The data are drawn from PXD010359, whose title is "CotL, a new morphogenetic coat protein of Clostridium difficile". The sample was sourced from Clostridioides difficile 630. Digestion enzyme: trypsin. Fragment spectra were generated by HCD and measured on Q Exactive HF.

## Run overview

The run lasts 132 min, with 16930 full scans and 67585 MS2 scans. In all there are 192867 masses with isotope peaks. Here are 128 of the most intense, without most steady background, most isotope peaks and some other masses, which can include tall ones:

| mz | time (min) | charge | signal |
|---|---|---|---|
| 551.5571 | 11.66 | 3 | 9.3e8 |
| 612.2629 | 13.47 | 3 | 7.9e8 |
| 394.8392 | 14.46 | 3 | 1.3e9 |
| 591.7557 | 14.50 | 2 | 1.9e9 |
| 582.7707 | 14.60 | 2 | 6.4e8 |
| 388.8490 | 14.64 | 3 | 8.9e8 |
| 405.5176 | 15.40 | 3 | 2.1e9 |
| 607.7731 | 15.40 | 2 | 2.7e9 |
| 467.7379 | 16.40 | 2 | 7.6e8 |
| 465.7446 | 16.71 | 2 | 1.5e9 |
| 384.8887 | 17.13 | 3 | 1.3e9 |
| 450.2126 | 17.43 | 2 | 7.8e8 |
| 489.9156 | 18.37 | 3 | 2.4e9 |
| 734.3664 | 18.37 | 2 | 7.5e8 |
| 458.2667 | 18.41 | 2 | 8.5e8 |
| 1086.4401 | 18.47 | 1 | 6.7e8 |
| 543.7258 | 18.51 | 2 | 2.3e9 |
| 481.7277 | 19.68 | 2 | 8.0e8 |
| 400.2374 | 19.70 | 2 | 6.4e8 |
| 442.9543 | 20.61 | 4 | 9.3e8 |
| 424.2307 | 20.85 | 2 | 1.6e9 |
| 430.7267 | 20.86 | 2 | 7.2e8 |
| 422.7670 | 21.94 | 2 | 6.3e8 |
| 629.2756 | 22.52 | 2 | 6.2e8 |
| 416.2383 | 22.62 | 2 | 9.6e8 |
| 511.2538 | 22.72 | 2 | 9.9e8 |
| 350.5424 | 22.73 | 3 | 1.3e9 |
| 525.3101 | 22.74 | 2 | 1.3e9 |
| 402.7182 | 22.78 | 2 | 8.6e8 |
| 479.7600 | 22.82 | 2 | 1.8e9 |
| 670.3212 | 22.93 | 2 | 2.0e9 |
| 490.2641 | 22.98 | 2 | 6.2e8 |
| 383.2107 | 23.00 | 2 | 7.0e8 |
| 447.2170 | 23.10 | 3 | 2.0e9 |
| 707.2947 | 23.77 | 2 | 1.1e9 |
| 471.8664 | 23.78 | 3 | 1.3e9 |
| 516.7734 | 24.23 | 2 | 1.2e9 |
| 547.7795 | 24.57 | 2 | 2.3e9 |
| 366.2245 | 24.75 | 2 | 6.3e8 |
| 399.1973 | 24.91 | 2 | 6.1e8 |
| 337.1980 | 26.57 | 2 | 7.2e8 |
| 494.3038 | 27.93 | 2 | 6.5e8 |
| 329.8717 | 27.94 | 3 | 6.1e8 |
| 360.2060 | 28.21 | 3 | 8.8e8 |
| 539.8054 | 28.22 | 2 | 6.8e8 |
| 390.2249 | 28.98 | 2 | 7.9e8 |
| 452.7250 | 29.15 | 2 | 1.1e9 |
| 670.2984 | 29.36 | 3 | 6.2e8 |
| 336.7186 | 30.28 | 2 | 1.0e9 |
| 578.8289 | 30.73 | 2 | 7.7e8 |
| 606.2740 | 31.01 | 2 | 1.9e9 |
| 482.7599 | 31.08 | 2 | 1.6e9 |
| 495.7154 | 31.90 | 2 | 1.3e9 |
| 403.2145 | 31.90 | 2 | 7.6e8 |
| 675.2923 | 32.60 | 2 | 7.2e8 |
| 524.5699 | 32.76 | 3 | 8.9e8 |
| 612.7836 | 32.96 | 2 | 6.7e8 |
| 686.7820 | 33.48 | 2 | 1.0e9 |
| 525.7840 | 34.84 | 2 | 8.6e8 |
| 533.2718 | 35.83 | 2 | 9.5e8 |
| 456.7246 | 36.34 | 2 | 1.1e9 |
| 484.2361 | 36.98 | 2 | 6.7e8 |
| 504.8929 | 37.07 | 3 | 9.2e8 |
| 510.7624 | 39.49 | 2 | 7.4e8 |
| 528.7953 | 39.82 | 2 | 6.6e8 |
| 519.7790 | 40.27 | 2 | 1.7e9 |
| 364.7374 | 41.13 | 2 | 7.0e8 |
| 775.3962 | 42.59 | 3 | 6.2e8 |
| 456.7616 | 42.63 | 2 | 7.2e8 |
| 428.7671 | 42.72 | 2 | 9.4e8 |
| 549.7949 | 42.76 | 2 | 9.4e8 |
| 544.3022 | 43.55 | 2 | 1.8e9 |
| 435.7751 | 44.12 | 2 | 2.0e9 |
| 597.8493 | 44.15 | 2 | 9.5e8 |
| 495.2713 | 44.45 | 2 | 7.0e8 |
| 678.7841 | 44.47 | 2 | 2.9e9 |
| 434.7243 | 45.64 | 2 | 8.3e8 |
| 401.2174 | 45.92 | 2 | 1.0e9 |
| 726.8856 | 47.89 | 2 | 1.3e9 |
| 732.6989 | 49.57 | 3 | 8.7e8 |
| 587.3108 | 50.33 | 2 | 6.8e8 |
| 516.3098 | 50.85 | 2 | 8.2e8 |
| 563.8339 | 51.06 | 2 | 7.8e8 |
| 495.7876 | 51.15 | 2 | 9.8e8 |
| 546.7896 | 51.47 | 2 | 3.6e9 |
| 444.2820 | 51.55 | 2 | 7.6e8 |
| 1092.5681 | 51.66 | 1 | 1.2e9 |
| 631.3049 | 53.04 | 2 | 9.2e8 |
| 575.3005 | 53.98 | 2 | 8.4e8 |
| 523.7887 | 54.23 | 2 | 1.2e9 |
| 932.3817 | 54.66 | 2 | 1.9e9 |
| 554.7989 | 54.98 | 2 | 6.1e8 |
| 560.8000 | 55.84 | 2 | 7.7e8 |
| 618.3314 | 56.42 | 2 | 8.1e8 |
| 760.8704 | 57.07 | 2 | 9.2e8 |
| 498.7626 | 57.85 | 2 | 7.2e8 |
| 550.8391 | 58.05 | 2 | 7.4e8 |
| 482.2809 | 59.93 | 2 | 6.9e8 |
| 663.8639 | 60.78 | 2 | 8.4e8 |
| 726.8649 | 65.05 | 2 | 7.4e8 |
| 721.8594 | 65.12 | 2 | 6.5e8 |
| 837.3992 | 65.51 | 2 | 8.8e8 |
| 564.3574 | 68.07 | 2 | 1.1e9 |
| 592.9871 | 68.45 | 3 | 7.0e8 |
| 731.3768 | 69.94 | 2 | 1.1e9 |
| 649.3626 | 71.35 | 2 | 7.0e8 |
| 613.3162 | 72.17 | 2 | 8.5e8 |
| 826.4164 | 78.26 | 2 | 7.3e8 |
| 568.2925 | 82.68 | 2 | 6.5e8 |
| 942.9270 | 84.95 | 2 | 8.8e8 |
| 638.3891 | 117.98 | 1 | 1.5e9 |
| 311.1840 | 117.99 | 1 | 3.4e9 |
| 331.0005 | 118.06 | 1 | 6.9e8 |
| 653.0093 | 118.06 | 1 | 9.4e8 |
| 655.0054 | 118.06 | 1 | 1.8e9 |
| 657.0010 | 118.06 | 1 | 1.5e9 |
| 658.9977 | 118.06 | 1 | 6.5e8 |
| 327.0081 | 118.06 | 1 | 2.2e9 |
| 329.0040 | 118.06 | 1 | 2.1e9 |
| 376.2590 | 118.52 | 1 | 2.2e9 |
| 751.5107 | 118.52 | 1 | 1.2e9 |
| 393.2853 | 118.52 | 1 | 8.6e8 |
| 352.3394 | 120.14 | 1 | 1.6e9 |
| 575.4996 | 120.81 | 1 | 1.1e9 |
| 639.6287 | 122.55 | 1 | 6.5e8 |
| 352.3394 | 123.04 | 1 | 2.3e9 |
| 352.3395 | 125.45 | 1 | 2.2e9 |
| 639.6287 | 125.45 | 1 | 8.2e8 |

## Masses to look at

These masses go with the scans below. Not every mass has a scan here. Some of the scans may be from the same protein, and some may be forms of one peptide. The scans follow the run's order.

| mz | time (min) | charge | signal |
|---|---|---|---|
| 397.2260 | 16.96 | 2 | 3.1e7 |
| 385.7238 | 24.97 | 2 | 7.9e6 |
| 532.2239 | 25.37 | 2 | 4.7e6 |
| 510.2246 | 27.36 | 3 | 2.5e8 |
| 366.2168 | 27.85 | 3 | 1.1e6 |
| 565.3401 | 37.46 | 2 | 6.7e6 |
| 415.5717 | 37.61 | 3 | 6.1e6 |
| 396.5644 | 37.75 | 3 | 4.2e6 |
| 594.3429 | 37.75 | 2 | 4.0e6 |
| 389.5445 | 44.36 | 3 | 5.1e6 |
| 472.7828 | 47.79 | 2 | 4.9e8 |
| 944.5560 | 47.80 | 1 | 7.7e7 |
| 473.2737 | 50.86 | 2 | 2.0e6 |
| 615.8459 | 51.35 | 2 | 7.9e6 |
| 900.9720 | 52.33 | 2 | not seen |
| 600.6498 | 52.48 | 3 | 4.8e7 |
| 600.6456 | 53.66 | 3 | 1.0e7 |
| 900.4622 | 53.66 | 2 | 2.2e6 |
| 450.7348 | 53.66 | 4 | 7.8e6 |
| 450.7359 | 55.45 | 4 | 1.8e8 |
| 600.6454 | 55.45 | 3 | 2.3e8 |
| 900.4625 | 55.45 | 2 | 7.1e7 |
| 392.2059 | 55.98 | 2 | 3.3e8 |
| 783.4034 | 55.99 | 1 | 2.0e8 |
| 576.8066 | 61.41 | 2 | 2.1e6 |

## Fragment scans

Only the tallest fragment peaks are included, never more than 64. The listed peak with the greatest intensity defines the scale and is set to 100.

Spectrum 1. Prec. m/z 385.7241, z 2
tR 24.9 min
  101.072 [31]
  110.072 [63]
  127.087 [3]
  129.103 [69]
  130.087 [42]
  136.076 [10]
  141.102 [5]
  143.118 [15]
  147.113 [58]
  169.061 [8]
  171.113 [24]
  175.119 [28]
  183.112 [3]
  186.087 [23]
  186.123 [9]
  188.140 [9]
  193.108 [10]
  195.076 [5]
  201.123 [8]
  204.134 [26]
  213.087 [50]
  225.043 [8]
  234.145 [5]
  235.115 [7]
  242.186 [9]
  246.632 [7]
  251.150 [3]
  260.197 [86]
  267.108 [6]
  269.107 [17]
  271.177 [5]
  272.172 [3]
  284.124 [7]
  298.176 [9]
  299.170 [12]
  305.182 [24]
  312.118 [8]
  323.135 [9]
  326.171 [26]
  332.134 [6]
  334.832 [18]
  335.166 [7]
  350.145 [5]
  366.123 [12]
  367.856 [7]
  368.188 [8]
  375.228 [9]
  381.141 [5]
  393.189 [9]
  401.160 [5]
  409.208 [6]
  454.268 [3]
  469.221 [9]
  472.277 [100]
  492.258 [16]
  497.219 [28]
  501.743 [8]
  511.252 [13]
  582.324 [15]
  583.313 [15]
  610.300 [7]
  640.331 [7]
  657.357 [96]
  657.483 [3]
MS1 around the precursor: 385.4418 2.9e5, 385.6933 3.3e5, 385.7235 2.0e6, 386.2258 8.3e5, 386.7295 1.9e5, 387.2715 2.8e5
Explained peaks: y1+ at 147.113, y2+ at 260.197, y3+ at 375.228, y4+ at 472.277, y6+ at 657.357, b2+ at 171.113, b3+ at 299.170, b5+ at 511.252, y1-H2O+ at 129.103, y1-NH3+ at 130.087, y2-H2O+ at 242.186, y4-H2O+ at 454.268, y5-H2O+ at 582.324, y5-NH3+ at 583.313, y6-NH3+ at 640.331, a2+ at 143.118, a3+ at 271.177, int GQ at 186.087, int PD at 213.087, int PDI at 326.171, immonium Q at 101.072
Peptide: IGQPDIK
Probability: 0.99
Source protein: Aminotransferase (aspB, Q18BK6)

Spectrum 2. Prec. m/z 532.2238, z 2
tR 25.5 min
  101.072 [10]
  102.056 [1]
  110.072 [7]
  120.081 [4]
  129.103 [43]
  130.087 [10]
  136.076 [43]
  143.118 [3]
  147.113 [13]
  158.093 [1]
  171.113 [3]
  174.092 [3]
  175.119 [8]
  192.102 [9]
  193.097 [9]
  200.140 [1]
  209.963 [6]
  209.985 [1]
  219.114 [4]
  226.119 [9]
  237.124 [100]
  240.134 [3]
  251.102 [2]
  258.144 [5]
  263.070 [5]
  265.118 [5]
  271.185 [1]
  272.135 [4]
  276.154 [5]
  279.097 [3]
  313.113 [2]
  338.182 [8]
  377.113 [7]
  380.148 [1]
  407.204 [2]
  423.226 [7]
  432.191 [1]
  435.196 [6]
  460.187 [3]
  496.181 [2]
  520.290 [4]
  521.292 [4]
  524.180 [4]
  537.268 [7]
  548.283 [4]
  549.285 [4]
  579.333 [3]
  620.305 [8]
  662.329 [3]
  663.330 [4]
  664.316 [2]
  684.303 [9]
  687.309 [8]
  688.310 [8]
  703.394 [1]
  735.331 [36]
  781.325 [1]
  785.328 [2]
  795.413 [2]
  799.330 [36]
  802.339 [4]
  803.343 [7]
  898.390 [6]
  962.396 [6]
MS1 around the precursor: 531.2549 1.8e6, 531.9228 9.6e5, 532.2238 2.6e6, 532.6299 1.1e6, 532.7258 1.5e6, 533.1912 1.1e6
Explained peaks: y1+ at 147.113, y2+ at 276.154, y3+ at 423.226, y4+ at 537.268, y5+ at 684.303, y6+ at 799.330, y7+ at 962.396, b2+ at 265.118, b3+ at 380.148, y1-H2O+ at 129.103, y1-NH3+ at 130.087, y2-H2O+ at 258.144, y5-CH4SO+ at 620.305, y6-CH4SO+ at 735.331, y6-H2O+ at 781.325, y7-CH4SO+ at 898.390, a2+ at 237.124, int YD-CO at 251.102, int DM(+15.99) at 263.070, int YD at 279.097, int DM(+15.99)N at 377.113, int DM(+15.99)NF at 524.180, immonium E at 102.056, immonium F at 120.081, immonium Y at 136.076
Peptide: TYDM(+15.99)NFEK
Probability: 0.99
Source protein: Aminotransferase (aspB, Q18BK6)

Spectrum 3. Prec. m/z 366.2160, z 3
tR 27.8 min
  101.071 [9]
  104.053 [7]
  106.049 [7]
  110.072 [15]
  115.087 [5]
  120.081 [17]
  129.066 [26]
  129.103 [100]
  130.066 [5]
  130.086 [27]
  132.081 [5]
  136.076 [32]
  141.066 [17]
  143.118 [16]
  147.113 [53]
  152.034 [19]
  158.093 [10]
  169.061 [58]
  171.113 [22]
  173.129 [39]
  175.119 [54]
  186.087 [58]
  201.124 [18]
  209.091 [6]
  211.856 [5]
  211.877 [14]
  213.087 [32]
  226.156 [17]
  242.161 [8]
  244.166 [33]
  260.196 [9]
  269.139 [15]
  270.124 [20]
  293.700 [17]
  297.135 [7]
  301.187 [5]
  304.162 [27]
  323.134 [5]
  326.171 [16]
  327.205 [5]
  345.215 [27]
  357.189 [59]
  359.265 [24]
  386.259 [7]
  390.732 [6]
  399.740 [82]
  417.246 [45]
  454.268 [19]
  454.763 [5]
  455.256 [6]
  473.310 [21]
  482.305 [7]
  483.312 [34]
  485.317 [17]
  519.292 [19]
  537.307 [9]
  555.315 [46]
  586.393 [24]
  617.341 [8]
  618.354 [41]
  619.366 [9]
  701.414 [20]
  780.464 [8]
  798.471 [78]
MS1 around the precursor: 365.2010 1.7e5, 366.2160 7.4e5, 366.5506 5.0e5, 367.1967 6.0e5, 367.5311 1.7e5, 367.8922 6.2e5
Relative to scan 1, this peptide measures about 326.19 Da heavier. Recurring here: that scan's b2+ and y1+. Moved by the same mass: scan 1's y2+ to 586.393 (y5+ here), y3+ to 701.414 (y6+ here), y4+ to 798.471 (y7+ here).
Explained peaks: y1+ at 147.113, y2+ at 244.166, y3+ at 345.215, y4+ at 473.310, y5+ at 586.393, y5++ at 293.700, y6+ at 701.414, y7+ at 798.471, y7++ at 399.740, b2+ at 171.113, y1-H2O+ at 129.103, y1-NH3+ at 130.086, y2-H2O+ at 226.156, y3-H2O+ at 327.205, y7-H2O+ at 780.464, y7-H2O++ at 390.732, y8-H2O++ at 454.763, y8-NH3++ at 455.256, a2+ at 143.118, int PDI at 326.171, int PDIK at 454.268, int PDIKT at 555.315, immonium Q at 101.071
Peptide: IGQPDIKTPK
Probability: 0.99
Source protein: Aminotransferase (aspB, Q18BK6)

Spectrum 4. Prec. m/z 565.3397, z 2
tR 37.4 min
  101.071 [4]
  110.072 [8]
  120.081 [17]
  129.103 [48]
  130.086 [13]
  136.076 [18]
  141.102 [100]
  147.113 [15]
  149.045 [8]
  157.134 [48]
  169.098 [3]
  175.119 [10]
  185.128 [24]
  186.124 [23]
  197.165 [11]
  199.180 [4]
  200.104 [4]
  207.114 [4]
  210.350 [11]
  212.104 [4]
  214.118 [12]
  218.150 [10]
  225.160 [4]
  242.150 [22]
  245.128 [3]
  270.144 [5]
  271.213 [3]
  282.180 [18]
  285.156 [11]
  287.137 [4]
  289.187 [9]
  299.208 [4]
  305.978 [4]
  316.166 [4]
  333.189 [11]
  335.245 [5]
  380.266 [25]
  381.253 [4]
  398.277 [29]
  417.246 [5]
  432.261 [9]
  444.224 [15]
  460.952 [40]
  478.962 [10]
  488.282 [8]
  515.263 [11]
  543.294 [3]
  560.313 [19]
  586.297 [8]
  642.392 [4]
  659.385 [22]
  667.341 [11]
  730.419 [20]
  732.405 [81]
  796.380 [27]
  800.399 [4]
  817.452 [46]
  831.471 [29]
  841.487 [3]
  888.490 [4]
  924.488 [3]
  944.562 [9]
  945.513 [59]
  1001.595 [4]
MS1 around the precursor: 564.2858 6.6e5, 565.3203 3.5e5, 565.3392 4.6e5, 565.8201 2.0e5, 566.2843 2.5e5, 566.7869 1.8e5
Explained peaks: y1+ at 147.113, y2+ at 218.150, y3+ at 289.187, y4+ at 417.246, y5+ at 488.282, y7+ at 732.405, y8+ at 831.471, y9+ at 944.562, b2+ at 299.208, b3+ at 398.277, b5+ at 642.392, b7+ at 841.487, y1-H2O+ at 129.103, y1-NH3+ at 130.086, b2-NH3+ at 282.180, b3-H2O+ at 380.266, b3-NH3+ at 381.253, a2+ at 271.213, int PFA at 316.166, int PFAQ at 444.224, int PFAQA at 515.263, int PFAQAA at 586.297, immonium Q at 101.071, immonium F at 120.081
Peptide: K(+57.02)LVPFAQAAK
Probability: 0.65
Other possibilities: (+57.02)-KLVPFAQAAK - 0.25
Too few site-determining ions to place the modification firmly.
Source protein: Aminotransferase (aspB, Q18BK6)

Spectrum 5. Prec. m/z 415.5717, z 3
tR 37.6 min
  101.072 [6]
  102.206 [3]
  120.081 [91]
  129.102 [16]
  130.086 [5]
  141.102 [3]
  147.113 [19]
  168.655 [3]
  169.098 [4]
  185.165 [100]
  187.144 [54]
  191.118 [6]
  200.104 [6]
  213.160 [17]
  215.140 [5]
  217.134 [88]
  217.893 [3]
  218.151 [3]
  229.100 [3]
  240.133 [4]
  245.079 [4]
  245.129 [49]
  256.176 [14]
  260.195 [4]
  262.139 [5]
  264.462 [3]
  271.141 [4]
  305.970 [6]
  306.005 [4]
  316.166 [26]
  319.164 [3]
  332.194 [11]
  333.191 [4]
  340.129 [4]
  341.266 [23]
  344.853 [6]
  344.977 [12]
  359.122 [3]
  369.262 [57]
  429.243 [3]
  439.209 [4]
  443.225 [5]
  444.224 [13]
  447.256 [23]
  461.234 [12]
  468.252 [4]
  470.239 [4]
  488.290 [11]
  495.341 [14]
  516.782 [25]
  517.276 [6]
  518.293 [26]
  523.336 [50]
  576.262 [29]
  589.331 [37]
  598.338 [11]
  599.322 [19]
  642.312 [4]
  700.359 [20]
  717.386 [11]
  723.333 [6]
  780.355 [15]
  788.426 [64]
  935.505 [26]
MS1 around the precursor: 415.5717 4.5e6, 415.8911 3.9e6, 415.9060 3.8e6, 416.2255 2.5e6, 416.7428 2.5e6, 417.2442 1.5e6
Explained peaks: y1+ at 147.113, y2+ at 262.139, y3+ at 447.256, y4+ at 518.293, y5+ at 589.331, y6+ at 717.386, y7+ at 788.426, y8++ at 468.252, y9++ at 516.782, y9+++ at 344.853, b2+ at 213.160, y1-H2O+ at 129.102, y1-NH3+ at 130.086, y3-H2O+ at 429.243, y6-NH3+ at 700.359, a2+ at 185.165, int AQ at 200.104, int PF-CO at 217.134, int PF at 245.129, int AQA at 271.141, int PFA at 316.166, int AAK(+57.02)D at 443.225, int PFAQ at 444.224, immonium Q at 101.072, immonium F at 120.081
Peptide: LVPFAQAAK(+57.02)DK
Probability: 0.70
Other possibilities: other - 0.30
Source protein: Aminotransferase (aspB, Q18BK6), if the peptide is right

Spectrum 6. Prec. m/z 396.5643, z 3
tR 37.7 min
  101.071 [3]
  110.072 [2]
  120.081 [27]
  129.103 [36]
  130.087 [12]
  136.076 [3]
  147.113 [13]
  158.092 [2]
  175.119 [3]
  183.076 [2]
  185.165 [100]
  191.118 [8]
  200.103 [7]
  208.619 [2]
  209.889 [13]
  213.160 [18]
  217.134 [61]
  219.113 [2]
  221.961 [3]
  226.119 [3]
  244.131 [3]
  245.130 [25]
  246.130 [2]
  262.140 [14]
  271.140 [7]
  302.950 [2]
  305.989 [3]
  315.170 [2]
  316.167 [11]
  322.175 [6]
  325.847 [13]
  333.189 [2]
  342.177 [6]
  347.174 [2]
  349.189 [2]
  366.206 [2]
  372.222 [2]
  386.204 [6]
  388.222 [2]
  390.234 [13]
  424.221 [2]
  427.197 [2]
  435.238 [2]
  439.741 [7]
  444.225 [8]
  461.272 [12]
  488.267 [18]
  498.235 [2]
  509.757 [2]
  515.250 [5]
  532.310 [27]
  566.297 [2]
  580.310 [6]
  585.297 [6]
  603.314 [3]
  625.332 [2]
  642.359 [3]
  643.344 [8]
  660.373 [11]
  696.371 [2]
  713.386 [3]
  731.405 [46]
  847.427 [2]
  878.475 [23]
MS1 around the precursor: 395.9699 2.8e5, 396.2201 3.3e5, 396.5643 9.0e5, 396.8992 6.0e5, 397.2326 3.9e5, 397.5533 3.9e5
Explained peaks: y1+ at 147.113, y2+ at 262.140, y3+ at 390.234, y4+ at 461.272, y5+ at 532.310, y6+ at 660.373, y7+ at 731.405, y7++ at 366.206, y8+ at 878.475, y8++ at 439.741, y9++ at 488.267, y9+++ at 325.847, b2+ at 213.160, y1-H2O+ at 129.103, y1-NH3+ at 130.087, y2-H2O+ at 244.131, y3-H2O+ at 372.222, y6-H2O+ at 642.359, y6-NH3+ at 643.344, y6-NH3++ at 322.175, a2+ at 185.165, int FA-CO at 191.118, int AQ at 200.103, int PF-CO at 217.134, int FA at 219.113, int PF at 245.130, int AQA at 271.140, int PFA at 316.167, int AQAA at 342.177, int FAQ at 347.174, int AAKD at 386.204, int PFAQ at 444.225, immonium Q at 101.071, immonium F at 120.081
Peptide: LVPFAQAAKDK
Probability: 0.99
Source protein: Aminotransferase (aspB, Q18BK6)

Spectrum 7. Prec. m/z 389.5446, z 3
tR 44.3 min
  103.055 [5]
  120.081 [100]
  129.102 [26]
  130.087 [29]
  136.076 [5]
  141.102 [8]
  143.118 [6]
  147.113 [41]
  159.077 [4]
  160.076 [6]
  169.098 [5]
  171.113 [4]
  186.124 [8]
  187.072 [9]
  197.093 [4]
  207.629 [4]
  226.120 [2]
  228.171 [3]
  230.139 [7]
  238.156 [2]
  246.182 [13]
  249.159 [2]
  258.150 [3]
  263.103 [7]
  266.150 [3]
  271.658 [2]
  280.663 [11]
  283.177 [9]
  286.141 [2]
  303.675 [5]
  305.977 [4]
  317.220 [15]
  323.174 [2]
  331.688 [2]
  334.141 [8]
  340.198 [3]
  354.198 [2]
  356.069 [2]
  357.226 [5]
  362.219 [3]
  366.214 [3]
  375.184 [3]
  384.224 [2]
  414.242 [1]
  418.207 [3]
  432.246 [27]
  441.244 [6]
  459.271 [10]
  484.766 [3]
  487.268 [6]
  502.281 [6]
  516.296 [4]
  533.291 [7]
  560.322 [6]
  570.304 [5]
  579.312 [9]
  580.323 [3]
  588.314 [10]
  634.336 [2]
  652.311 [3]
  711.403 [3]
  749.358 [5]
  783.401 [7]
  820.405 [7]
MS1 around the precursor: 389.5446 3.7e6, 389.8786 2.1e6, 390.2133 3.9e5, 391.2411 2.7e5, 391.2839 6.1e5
Explained peaks: y1+ at 147.113, y2+ at 246.182, y3+ at 317.220, y4+ at 432.246, y5+ at 579.312, y7+ at 783.401, b1+ at 159.077, b3+ at 384.224, b4+ at 441.244, b5+ at 588.314, y1-H2O+ at 129.102, y1-NH3+ at 130.087, y2-H2O+ at 228.171, b3-H2O+ at 366.214, b5-H2O+ at 570.304, a5+ at 560.322, int AV-CO at 143.118, int AV at 171.113, int KG at 186.124, int DA at 187.072, int FD at 263.103, int PKG at 283.177, int DAV at 286.141, int FDA at 334.141, immonium F at 120.081
Peptide: (+57.02)-TPKGFFDAVK
Probability: 0.55
Other possibilities: TPK(+57.02)GFFDAVK - 0.35
Too few site-determining ions to place the modification firmly.
Source protein: Aminotransferase (aspB, Q18BK6)

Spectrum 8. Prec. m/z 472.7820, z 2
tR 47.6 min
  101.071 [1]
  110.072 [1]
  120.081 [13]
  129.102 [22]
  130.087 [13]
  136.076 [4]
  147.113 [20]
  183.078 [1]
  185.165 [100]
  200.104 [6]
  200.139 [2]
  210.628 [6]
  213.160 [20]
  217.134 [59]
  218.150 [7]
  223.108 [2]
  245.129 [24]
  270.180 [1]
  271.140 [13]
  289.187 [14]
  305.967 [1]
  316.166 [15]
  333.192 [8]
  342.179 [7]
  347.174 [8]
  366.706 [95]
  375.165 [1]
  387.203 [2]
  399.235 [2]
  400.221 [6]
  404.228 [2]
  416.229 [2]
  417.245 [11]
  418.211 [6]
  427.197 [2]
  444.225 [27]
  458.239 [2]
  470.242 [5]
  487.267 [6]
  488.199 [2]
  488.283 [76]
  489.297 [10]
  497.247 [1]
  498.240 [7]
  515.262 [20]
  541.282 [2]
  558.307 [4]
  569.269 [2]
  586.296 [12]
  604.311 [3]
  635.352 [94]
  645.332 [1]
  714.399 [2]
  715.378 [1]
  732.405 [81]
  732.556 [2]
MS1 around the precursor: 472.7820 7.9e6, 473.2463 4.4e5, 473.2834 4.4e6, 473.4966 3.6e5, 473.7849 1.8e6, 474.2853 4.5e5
Relative to scan 6, the neutral mass is about 243.12 Da lighter. The peaks in common include that scan's b2+ and y1+. Moved by the same mass: scan 6's y4+ to 218.150 (y2+ here), y5+ to 289.187 (y3+ here), y6+ to 417.245 (y4+ here), y7+ to 488.283 (y5+ here), y8+ to 635.352 (y6+ here).
Explained peaks: y1+ at 147.113, y2+ at 218.150, y3+ at 289.187, y4+ at 417.245, y5+ at 488.283, y6+ at 635.352, y7+ at 732.405, y7++ at 366.706, b2+ at 213.160, y1-H2O+ at 129.102, y1-NH3+ at 130.087, y2-H2O+ at 200.139, y4-H2O+ at 399.235, y4-NH3+ at 400.221, y7-NH3+ at 715.378, a2+ at 185.165, int AQ at 200.104, int PF-CO at 217.134, int PF at 245.129, int AQA at 271.140, int PFA at 316.166, int AQAA at 342.179, int FAQ at 347.174, int FAQA at 418.211, int PFAQ at 444.225, int PFAQA at 515.262, int PFAQAA at 586.296, immonium Q at 101.071, immonium F at 120.081
Peptide: LVPFAQAAK
Probability: 0.99
Source protein: Aminotransferase (aspB, Q18BK6)

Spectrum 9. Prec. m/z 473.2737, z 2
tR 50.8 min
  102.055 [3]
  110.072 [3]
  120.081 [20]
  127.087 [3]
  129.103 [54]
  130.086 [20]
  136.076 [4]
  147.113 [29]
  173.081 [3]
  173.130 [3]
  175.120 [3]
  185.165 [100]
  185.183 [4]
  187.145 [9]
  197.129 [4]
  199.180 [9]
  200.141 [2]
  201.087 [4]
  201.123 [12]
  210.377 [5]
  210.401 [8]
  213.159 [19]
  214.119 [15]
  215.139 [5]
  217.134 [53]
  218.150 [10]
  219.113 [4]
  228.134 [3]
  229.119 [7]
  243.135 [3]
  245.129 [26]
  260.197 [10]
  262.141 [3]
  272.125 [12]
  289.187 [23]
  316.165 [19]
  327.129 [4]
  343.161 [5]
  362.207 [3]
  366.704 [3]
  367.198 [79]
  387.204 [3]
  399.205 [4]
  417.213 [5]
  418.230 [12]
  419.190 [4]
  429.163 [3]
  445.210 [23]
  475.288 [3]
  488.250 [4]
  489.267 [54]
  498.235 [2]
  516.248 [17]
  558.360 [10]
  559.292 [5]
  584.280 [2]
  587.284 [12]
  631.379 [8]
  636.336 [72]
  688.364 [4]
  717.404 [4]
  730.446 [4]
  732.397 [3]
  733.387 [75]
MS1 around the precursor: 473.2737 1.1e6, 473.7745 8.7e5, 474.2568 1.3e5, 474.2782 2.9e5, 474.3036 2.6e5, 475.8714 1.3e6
Relative to scan 8, this peptide measures about 0.98 Da heavier. The peaks in common include that scan's b2+, y1+, y2+ and y3+. Shifted by that mass, divided by the ion's charge: scan 8's y4+ to 418.230, y5+ to 489.267, y6+ to 636.336, y7+ to 733.387, y7++ to 367.198.
Explained peaks: y1+ at 147.113, y2+ at 218.150, y3+ at 289.187, y4+ at 418.230, y5+ at 489.267, y6+ at 636.336, y7+ at 733.387, y7++ at 367.198, b2+ at 213.159, y1-H2O+ at 129.103, y1-NH3+ at 130.086, y2-H2O+ at 200.141, y2-NH3+ at 201.123, a2+ at 185.165, int VP at 197.129, int AQ(+0.98) at 201.087, int PF-CO at 217.134, int FA at 219.113, int PF at 245.129, int AQ(+0.98)A at 272.125, int PFA at 316.165, int AQ(+0.98)AA at 343.161, int FAQ(+0.98)A at 419.190, int PFAQ(+0.98) at 445.210, int PFAQ(+0.98)A at 516.248, int PFAQ(+0.98)AA at 587.284, immonium F at 120.081
Peptide: LVPFAQ(+0.98)AAK
Probability: 0.99
Source protein: Aminotransferase (aspB, Q18BK6)

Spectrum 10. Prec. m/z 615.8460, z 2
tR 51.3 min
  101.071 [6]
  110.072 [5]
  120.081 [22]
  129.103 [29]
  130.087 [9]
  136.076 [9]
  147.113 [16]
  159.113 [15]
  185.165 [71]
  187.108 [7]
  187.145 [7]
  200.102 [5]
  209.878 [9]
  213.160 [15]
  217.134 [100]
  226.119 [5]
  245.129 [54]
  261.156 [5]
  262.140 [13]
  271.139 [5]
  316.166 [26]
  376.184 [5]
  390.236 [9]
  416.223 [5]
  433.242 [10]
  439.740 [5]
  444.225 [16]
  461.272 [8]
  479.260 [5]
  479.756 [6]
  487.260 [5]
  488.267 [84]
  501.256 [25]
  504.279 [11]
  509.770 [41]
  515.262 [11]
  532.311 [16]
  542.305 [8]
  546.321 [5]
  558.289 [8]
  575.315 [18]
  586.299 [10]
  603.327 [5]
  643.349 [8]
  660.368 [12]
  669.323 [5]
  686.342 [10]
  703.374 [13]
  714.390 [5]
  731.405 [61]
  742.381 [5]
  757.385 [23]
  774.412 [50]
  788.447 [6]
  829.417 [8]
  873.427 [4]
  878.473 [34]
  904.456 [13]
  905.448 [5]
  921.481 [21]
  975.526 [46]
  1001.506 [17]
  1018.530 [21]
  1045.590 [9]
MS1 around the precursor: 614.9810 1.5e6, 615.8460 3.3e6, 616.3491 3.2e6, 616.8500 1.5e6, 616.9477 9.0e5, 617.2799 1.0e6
Against scan 6, this peptide measures about 43.01 Da heavier. Shared peaks include that scan's b2+, y1+ and y2+. Shifted by that mass: scan 6's y3+ to 433.242, y4+ to 504.279, y5+ to 575.315, y6+ to 703.374, y7+ to 774.412.
Explained peaks: y1+ at 147.113, y2+ at 262.140, y3+ at 433.242, y4+ at 504.279, y5+ at 575.315, y6+ at 703.374, y7+ at 774.412, y8+ at 921.481, y9+ at 1018.530, y9++ at 509.770, b2+ at 213.160, y1-H2O+ at 129.103, y1-NH3+ at 130.087, y5-NH3+ at 558.289, y6-NH3+ at 686.342, y7-NH3+ at 757.385, y8-NH3+ at 904.456, y9-NH3+ at 1001.506, y9-NH3++ at 501.256, a2+ at 185.165, int AQA at 271.139, int PFA at 316.166, int PFAQ at 444.225, int PFAQA at 515.262, int PFAQAA at 586.299, immonium Q at 101.071, immonium F at 120.081
Peptide: LVPFAQAAK(+43.01)DK
Probability: 0.85
Other possibilities: other - 0.15
Source protein: Aminotransferase (aspB, Q18BK6)

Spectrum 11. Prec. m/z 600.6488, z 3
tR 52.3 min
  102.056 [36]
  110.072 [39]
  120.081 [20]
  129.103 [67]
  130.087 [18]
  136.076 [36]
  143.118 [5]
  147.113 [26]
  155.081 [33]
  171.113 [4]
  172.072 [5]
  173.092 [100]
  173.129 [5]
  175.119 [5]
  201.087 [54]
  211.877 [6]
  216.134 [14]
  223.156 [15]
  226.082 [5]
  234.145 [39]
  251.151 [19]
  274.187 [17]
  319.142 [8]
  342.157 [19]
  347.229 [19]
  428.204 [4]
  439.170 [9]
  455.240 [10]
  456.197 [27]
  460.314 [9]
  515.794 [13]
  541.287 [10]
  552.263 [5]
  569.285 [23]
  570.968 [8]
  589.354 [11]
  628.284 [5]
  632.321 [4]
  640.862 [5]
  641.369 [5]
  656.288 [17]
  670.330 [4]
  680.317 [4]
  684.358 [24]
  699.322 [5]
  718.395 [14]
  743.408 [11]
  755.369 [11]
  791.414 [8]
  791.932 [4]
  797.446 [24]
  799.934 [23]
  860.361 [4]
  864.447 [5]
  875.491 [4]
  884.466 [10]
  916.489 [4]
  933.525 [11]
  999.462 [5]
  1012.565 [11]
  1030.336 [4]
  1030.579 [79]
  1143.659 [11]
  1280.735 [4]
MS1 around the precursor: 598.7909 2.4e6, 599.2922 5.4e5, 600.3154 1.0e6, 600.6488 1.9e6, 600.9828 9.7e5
Explained peaks: y1+ at 147.113, y2+ at 234.145, y3+ at 347.229, y4+ at 460.314, y5+ at 589.354, y6+ at 718.395, y8+ at 933.525, y9+ at 1030.579, y9++ at 515.794, y10+ at 1143.659, y11+ at 1280.735, y11++ at 640.862, y14++ at 799.934, y15++ at 864.447, b2+ at 201.087, b6+ at 656.288, b12++ at 670.330, y1-H2O+ at 129.103, y1-NH3+ at 130.087, y2-H2O+ at 216.134, y8-NH3+ at 916.489, y9-H2O+ at 1012.565, y14-NH3++ at 791.414, a2+ at 173.092, a6+ at 628.284, int NG at 172.072, int HL-CO at 223.156, int HL at 251.151, int NGF at 319.142, int GFH at 342.157, int GFHL at 455.240, int NGFH at 456.197, int PSKEEI at 684.358, immonium E at 102.056, immonium H at 110.072, immonium F at 120.081, y11++ isotope at 641.369
Peptide: AENGFHLPSKEEILSK isolated at M+1
Probability: 0.99
Source protein: Aminotransferase (aspB, Q18BK6)

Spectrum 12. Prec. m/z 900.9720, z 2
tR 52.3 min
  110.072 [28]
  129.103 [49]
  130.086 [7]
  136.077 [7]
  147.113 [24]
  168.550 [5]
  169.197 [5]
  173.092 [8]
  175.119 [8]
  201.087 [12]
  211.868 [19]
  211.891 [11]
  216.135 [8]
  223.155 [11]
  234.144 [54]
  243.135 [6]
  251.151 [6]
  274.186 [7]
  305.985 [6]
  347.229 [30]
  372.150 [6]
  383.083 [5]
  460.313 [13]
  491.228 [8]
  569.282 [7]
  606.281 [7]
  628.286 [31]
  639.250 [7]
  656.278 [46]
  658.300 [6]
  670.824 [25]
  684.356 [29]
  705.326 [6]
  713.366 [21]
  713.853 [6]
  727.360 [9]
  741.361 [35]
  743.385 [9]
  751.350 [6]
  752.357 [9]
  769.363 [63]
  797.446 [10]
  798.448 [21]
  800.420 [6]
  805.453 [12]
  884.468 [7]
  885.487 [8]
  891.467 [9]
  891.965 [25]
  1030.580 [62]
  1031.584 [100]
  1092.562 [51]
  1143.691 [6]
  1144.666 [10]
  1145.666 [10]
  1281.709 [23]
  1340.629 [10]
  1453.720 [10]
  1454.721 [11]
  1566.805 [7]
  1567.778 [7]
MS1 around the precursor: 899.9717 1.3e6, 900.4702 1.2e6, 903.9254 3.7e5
Explained peaks: y1+ at 147.113, y2+ at 234.144, y3+ at 347.229, y4+ at 460.313, y9+ at 1030.580, b2+ at 201.087, b4+ at 372.150, b6+ at 656.278, b7+ at 769.363, y1-H2O+ at 129.103, y1-NH3+ at 130.086, y2-H2O+ at 216.135, b6-NH3+ at 639.250, b7-H2O+ at 751.350, a2+ at 173.092, a6+ at 628.286, int PSKEEI at 684.356, immonium H at 110.072, b7-H2O+ isotope at 752.357, y9+ isotope at 1031.584
Peptide: AENGFHLPSKEEILSK isolated at M+2
Probability: 0.99
Source protein: Aminotransferase (aspB, Q18BK6)

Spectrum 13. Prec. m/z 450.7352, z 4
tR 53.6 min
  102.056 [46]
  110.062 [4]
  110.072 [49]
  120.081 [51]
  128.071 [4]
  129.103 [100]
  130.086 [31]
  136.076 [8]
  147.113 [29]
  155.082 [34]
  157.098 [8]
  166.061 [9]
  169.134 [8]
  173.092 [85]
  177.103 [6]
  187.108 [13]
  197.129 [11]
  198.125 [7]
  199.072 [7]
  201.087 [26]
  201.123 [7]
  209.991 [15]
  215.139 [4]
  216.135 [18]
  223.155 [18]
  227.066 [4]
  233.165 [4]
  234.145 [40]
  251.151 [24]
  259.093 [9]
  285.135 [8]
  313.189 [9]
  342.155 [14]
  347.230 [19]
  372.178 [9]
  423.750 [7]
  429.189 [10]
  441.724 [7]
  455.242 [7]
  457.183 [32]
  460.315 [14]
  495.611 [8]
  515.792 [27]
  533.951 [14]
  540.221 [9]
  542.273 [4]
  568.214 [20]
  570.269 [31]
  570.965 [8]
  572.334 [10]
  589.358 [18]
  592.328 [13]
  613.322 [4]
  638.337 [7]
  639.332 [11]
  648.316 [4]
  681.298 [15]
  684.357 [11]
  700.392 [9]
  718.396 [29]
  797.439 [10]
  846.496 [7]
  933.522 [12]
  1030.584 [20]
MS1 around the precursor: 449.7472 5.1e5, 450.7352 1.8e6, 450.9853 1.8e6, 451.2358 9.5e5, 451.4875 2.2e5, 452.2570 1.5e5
Explained peaks: y1+ at 147.113, y2+ at 234.145, y3+ at 347.230, y4+ at 460.315, y5+ at 589.358, y6+ at 718.396, y7+ at 846.496, y7++ at 423.750, y8+ at 933.522, y9+ at 1030.584, y9++ at 515.792, y10++ at 572.334, y13+++ at 495.611, y14+++ at 533.951, b2+ at 201.087, y1-H2O+ at 129.103, y1-NH3+ at 130.086, y2-H2O+ at 216.135, y6-H2O+ at 700.392, a2+ at 173.092, int LS at 201.123, int HL-CO at 223.155, int HL at 251.151, int EE at 259.093, int FH at 285.135, int PSK at 313.189, int GFH at 342.155, int EEI at 372.178, int GFHL at 455.242, int N(+0.98)GFH at 457.183, int PSKEEI at 684.357, immonium E at 102.056, immonium H at 110.072, immonium F at 120.081
Peptide: AEN(+0.98)GFHLPSKEEILSK
Probability: 0.90
Source protein: Aminotransferase (aspB, Q18BK6)

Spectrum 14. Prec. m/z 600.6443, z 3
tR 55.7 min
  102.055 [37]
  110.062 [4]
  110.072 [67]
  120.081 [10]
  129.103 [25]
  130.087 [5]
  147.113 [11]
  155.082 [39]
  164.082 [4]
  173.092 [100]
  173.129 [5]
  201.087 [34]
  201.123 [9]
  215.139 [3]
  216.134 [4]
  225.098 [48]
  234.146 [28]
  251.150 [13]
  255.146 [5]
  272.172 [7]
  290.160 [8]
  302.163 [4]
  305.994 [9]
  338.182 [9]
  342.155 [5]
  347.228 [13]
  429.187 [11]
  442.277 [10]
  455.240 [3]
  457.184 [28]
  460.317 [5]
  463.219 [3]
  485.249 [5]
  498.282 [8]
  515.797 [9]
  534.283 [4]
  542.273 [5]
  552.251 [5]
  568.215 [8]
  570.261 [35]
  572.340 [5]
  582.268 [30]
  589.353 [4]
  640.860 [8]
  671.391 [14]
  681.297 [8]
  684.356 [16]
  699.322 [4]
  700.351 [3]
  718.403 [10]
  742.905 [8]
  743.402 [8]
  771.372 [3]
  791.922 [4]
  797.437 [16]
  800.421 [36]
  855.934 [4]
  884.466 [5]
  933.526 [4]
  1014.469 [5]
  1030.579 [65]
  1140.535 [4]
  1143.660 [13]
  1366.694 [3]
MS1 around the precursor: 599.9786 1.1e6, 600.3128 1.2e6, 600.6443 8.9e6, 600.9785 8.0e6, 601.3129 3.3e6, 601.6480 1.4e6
Same neutral mass as scan 13, in a different charge state, but 2 min later. Shared peaks include scan 13's y3+, y4+, y5+, y6+, y8+, y9+, y9++ and y10++.
Explained peaks: y1+ at 147.113, y2+ at 234.146, y3+ at 347.228, y4+ at 460.317, y5+ at 589.353, y6+ at 718.403, y8+ at 933.526, y9+ at 1030.579, y9++ at 515.797, y10+ at 1143.660, y10++ at 572.340, y11++ at 640.860, y13++ at 742.905, y14++ at 800.421, b2+ at 201.087, y1-H2O+ at 129.103, y1-NH3+ at 130.087, y2-H2O+ at 216.134, y14-NH3++ at 791.922, y15-H2O++ at 855.934, a2+ at 173.092, int LS-CO at 173.129, int LS at 201.123, int HL at 251.150, int GFH at 342.155, int GFHL at 455.240, int N(+0.98)GFH at 457.184, int PSKEEI at 684.356, immonium E at 102.055, immonium H at 110.072, immonium F at 120.081, y13++ isotope at 743.402
Peptide: AEN(+0.98)GFHLPSKEEILSK
Probability: 0.90
Source protein: Aminotransferase (aspB, Q18BK6)

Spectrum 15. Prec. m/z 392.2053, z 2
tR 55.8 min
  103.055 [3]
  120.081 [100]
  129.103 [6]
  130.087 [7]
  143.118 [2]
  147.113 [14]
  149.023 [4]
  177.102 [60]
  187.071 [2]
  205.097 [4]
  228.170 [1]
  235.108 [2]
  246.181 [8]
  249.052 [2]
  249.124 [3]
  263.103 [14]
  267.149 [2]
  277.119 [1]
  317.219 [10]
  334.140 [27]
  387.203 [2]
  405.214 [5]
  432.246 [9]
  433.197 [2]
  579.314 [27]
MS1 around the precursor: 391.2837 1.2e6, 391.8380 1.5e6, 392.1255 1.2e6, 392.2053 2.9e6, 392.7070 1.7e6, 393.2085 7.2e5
Explained peaks: y1+ at 147.113, y2+ at 246.181, y3+ at 317.219, y4+ at 432.246, y5+ at 579.314, b2+ at 205.097, y1-H2O+ at 129.103, y1-NH3+ at 130.087, y2-H2O+ at 228.170, a2+ at 177.102, int DA at 187.071, int FD-CO at 235.108, int FD at 263.103, int FDA at 334.140, immonium F at 120.081
Peptide: GFFDAVK
Probability: 0.99
Source protein: Aminotransferase (aspB, Q18BK6)

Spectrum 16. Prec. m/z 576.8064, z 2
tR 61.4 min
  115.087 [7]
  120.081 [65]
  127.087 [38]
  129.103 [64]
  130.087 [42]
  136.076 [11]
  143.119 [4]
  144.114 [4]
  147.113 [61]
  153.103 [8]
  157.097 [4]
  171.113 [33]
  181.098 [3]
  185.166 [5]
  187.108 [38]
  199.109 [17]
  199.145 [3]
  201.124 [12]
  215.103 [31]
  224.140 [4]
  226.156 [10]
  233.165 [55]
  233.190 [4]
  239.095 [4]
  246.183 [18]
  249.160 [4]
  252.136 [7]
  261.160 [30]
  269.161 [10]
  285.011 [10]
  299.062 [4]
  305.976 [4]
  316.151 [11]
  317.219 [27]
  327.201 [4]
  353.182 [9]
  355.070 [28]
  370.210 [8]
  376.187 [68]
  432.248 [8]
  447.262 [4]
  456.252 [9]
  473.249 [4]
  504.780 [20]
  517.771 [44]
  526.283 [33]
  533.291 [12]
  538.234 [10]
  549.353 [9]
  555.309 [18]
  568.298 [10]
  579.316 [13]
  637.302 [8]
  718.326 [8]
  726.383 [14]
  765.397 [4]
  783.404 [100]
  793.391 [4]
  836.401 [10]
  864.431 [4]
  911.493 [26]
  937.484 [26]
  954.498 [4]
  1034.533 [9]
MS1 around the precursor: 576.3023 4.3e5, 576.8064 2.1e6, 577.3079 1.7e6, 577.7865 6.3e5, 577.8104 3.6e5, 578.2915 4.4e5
Compared with scan 15, the neutral mass is about 369.20 Da heavier. Shared peaks include scan 15's y1+, y2+, y3+, y4+ and y5+.
Explained peaks: y1+ at 147.113, y2+ at 246.183, y3+ at 317.219, y4+ at 432.248, y5+ at 579.316, y6+ at 726.383, y7+ at 783.404, y8+ at 954.498, y9++ at 526.283, b2+ at 199.109, b3+ at 370.210, b7+ at 836.401, y1-H2O+ at 129.103, y1-NH3+ at 130.087, y7-H2O+ at 765.397, y8-NH3+ at 937.484, y9-NH3+ at 1034.533, y9-NH3++ at 517.771, b2-H2O+ at 181.098, b3-NH3+ at 353.182, a2+ at 171.113, prec-NH3++ at 568.298, int PK(+43.01) at 269.161, int PK(+43.01)GF at 473.249, immonium F at 120.081
Peptide: TPK(+43.01)GFFDAVK
Probability: 0.70
Other possibilities: (+43.01)-TPKGFFDAVK - 0.20
Too few site-determining ions to place the modification firmly.
Source protein: Aminotransferase (aspB, Q18BK6)

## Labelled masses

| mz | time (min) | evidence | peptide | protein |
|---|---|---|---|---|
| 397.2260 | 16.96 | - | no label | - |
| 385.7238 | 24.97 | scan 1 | IGQPDIK | aspB |
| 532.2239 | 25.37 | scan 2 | TYDM(+15.99)NFEK | aspB |
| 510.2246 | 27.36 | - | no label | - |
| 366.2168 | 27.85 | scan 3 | IGQPDIKTPK | aspB |
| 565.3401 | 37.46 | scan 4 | K(+57.02)LVPFAQAAK (site uncertain) | aspB |
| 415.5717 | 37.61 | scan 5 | LVPFAQAAK(+57.02)DK (uncertain) | aspB, if the peptide is right |
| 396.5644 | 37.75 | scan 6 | LVPFAQAAKDK | aspB |
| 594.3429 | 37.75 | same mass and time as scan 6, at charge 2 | LVPFAQAAKDK | aspB |
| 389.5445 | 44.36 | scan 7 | (+57.02)-TPKGFFDAVK (site uncertain) | aspB |
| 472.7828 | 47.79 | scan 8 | LVPFAQAAK | aspB |
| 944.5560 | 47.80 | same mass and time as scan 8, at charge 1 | LVPFAQAAK | aspB |
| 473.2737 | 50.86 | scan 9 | LVPFAQ(+0.98)AAK | aspB |
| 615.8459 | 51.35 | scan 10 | LVPFAQAAK(+43.01)DK | aspB |
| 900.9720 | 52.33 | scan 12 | AENGFHLPSKEEILSK isolated at M+2 | aspB |
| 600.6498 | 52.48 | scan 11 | AENGFHLPSKEEILSK isolated at M+1 | aspB |
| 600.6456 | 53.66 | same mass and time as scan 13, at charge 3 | AEN(+0.98)GFHLPSKEEILSK | aspB |
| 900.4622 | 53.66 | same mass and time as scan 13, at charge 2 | AEN(+0.98)GFHLPSKEEILSK | aspB |
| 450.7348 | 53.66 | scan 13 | AEN(+0.98)GFHLPSKEEILSK | aspB |
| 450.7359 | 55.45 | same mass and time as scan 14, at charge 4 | AEN(+0.98)GFHLPSKEEILSK | aspB |
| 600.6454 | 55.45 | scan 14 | AEN(+0.98)GFHLPSKEEILSK | aspB |
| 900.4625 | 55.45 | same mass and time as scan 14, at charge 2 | AEN(+0.98)GFHLPSKEEILSK | aspB |
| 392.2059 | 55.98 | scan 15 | GFFDAVK | aspB |
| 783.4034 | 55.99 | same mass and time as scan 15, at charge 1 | GFFDAVK | aspB |
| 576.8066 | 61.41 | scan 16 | TPK(+43.01)GFFDAVK (site uncertain) | aspB |

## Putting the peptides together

- Scans 1, 2, 3, 4, 6, 7, 8, 9, 10, 11, 12, 13, 14, 15 and 16: 9 peptides of Aminotransferase (aspB, Q18BK6). These scans cover residues 17-28, 37-53, 81-88 and 143-158 of its 398 residues. Scan 5 may belong here too.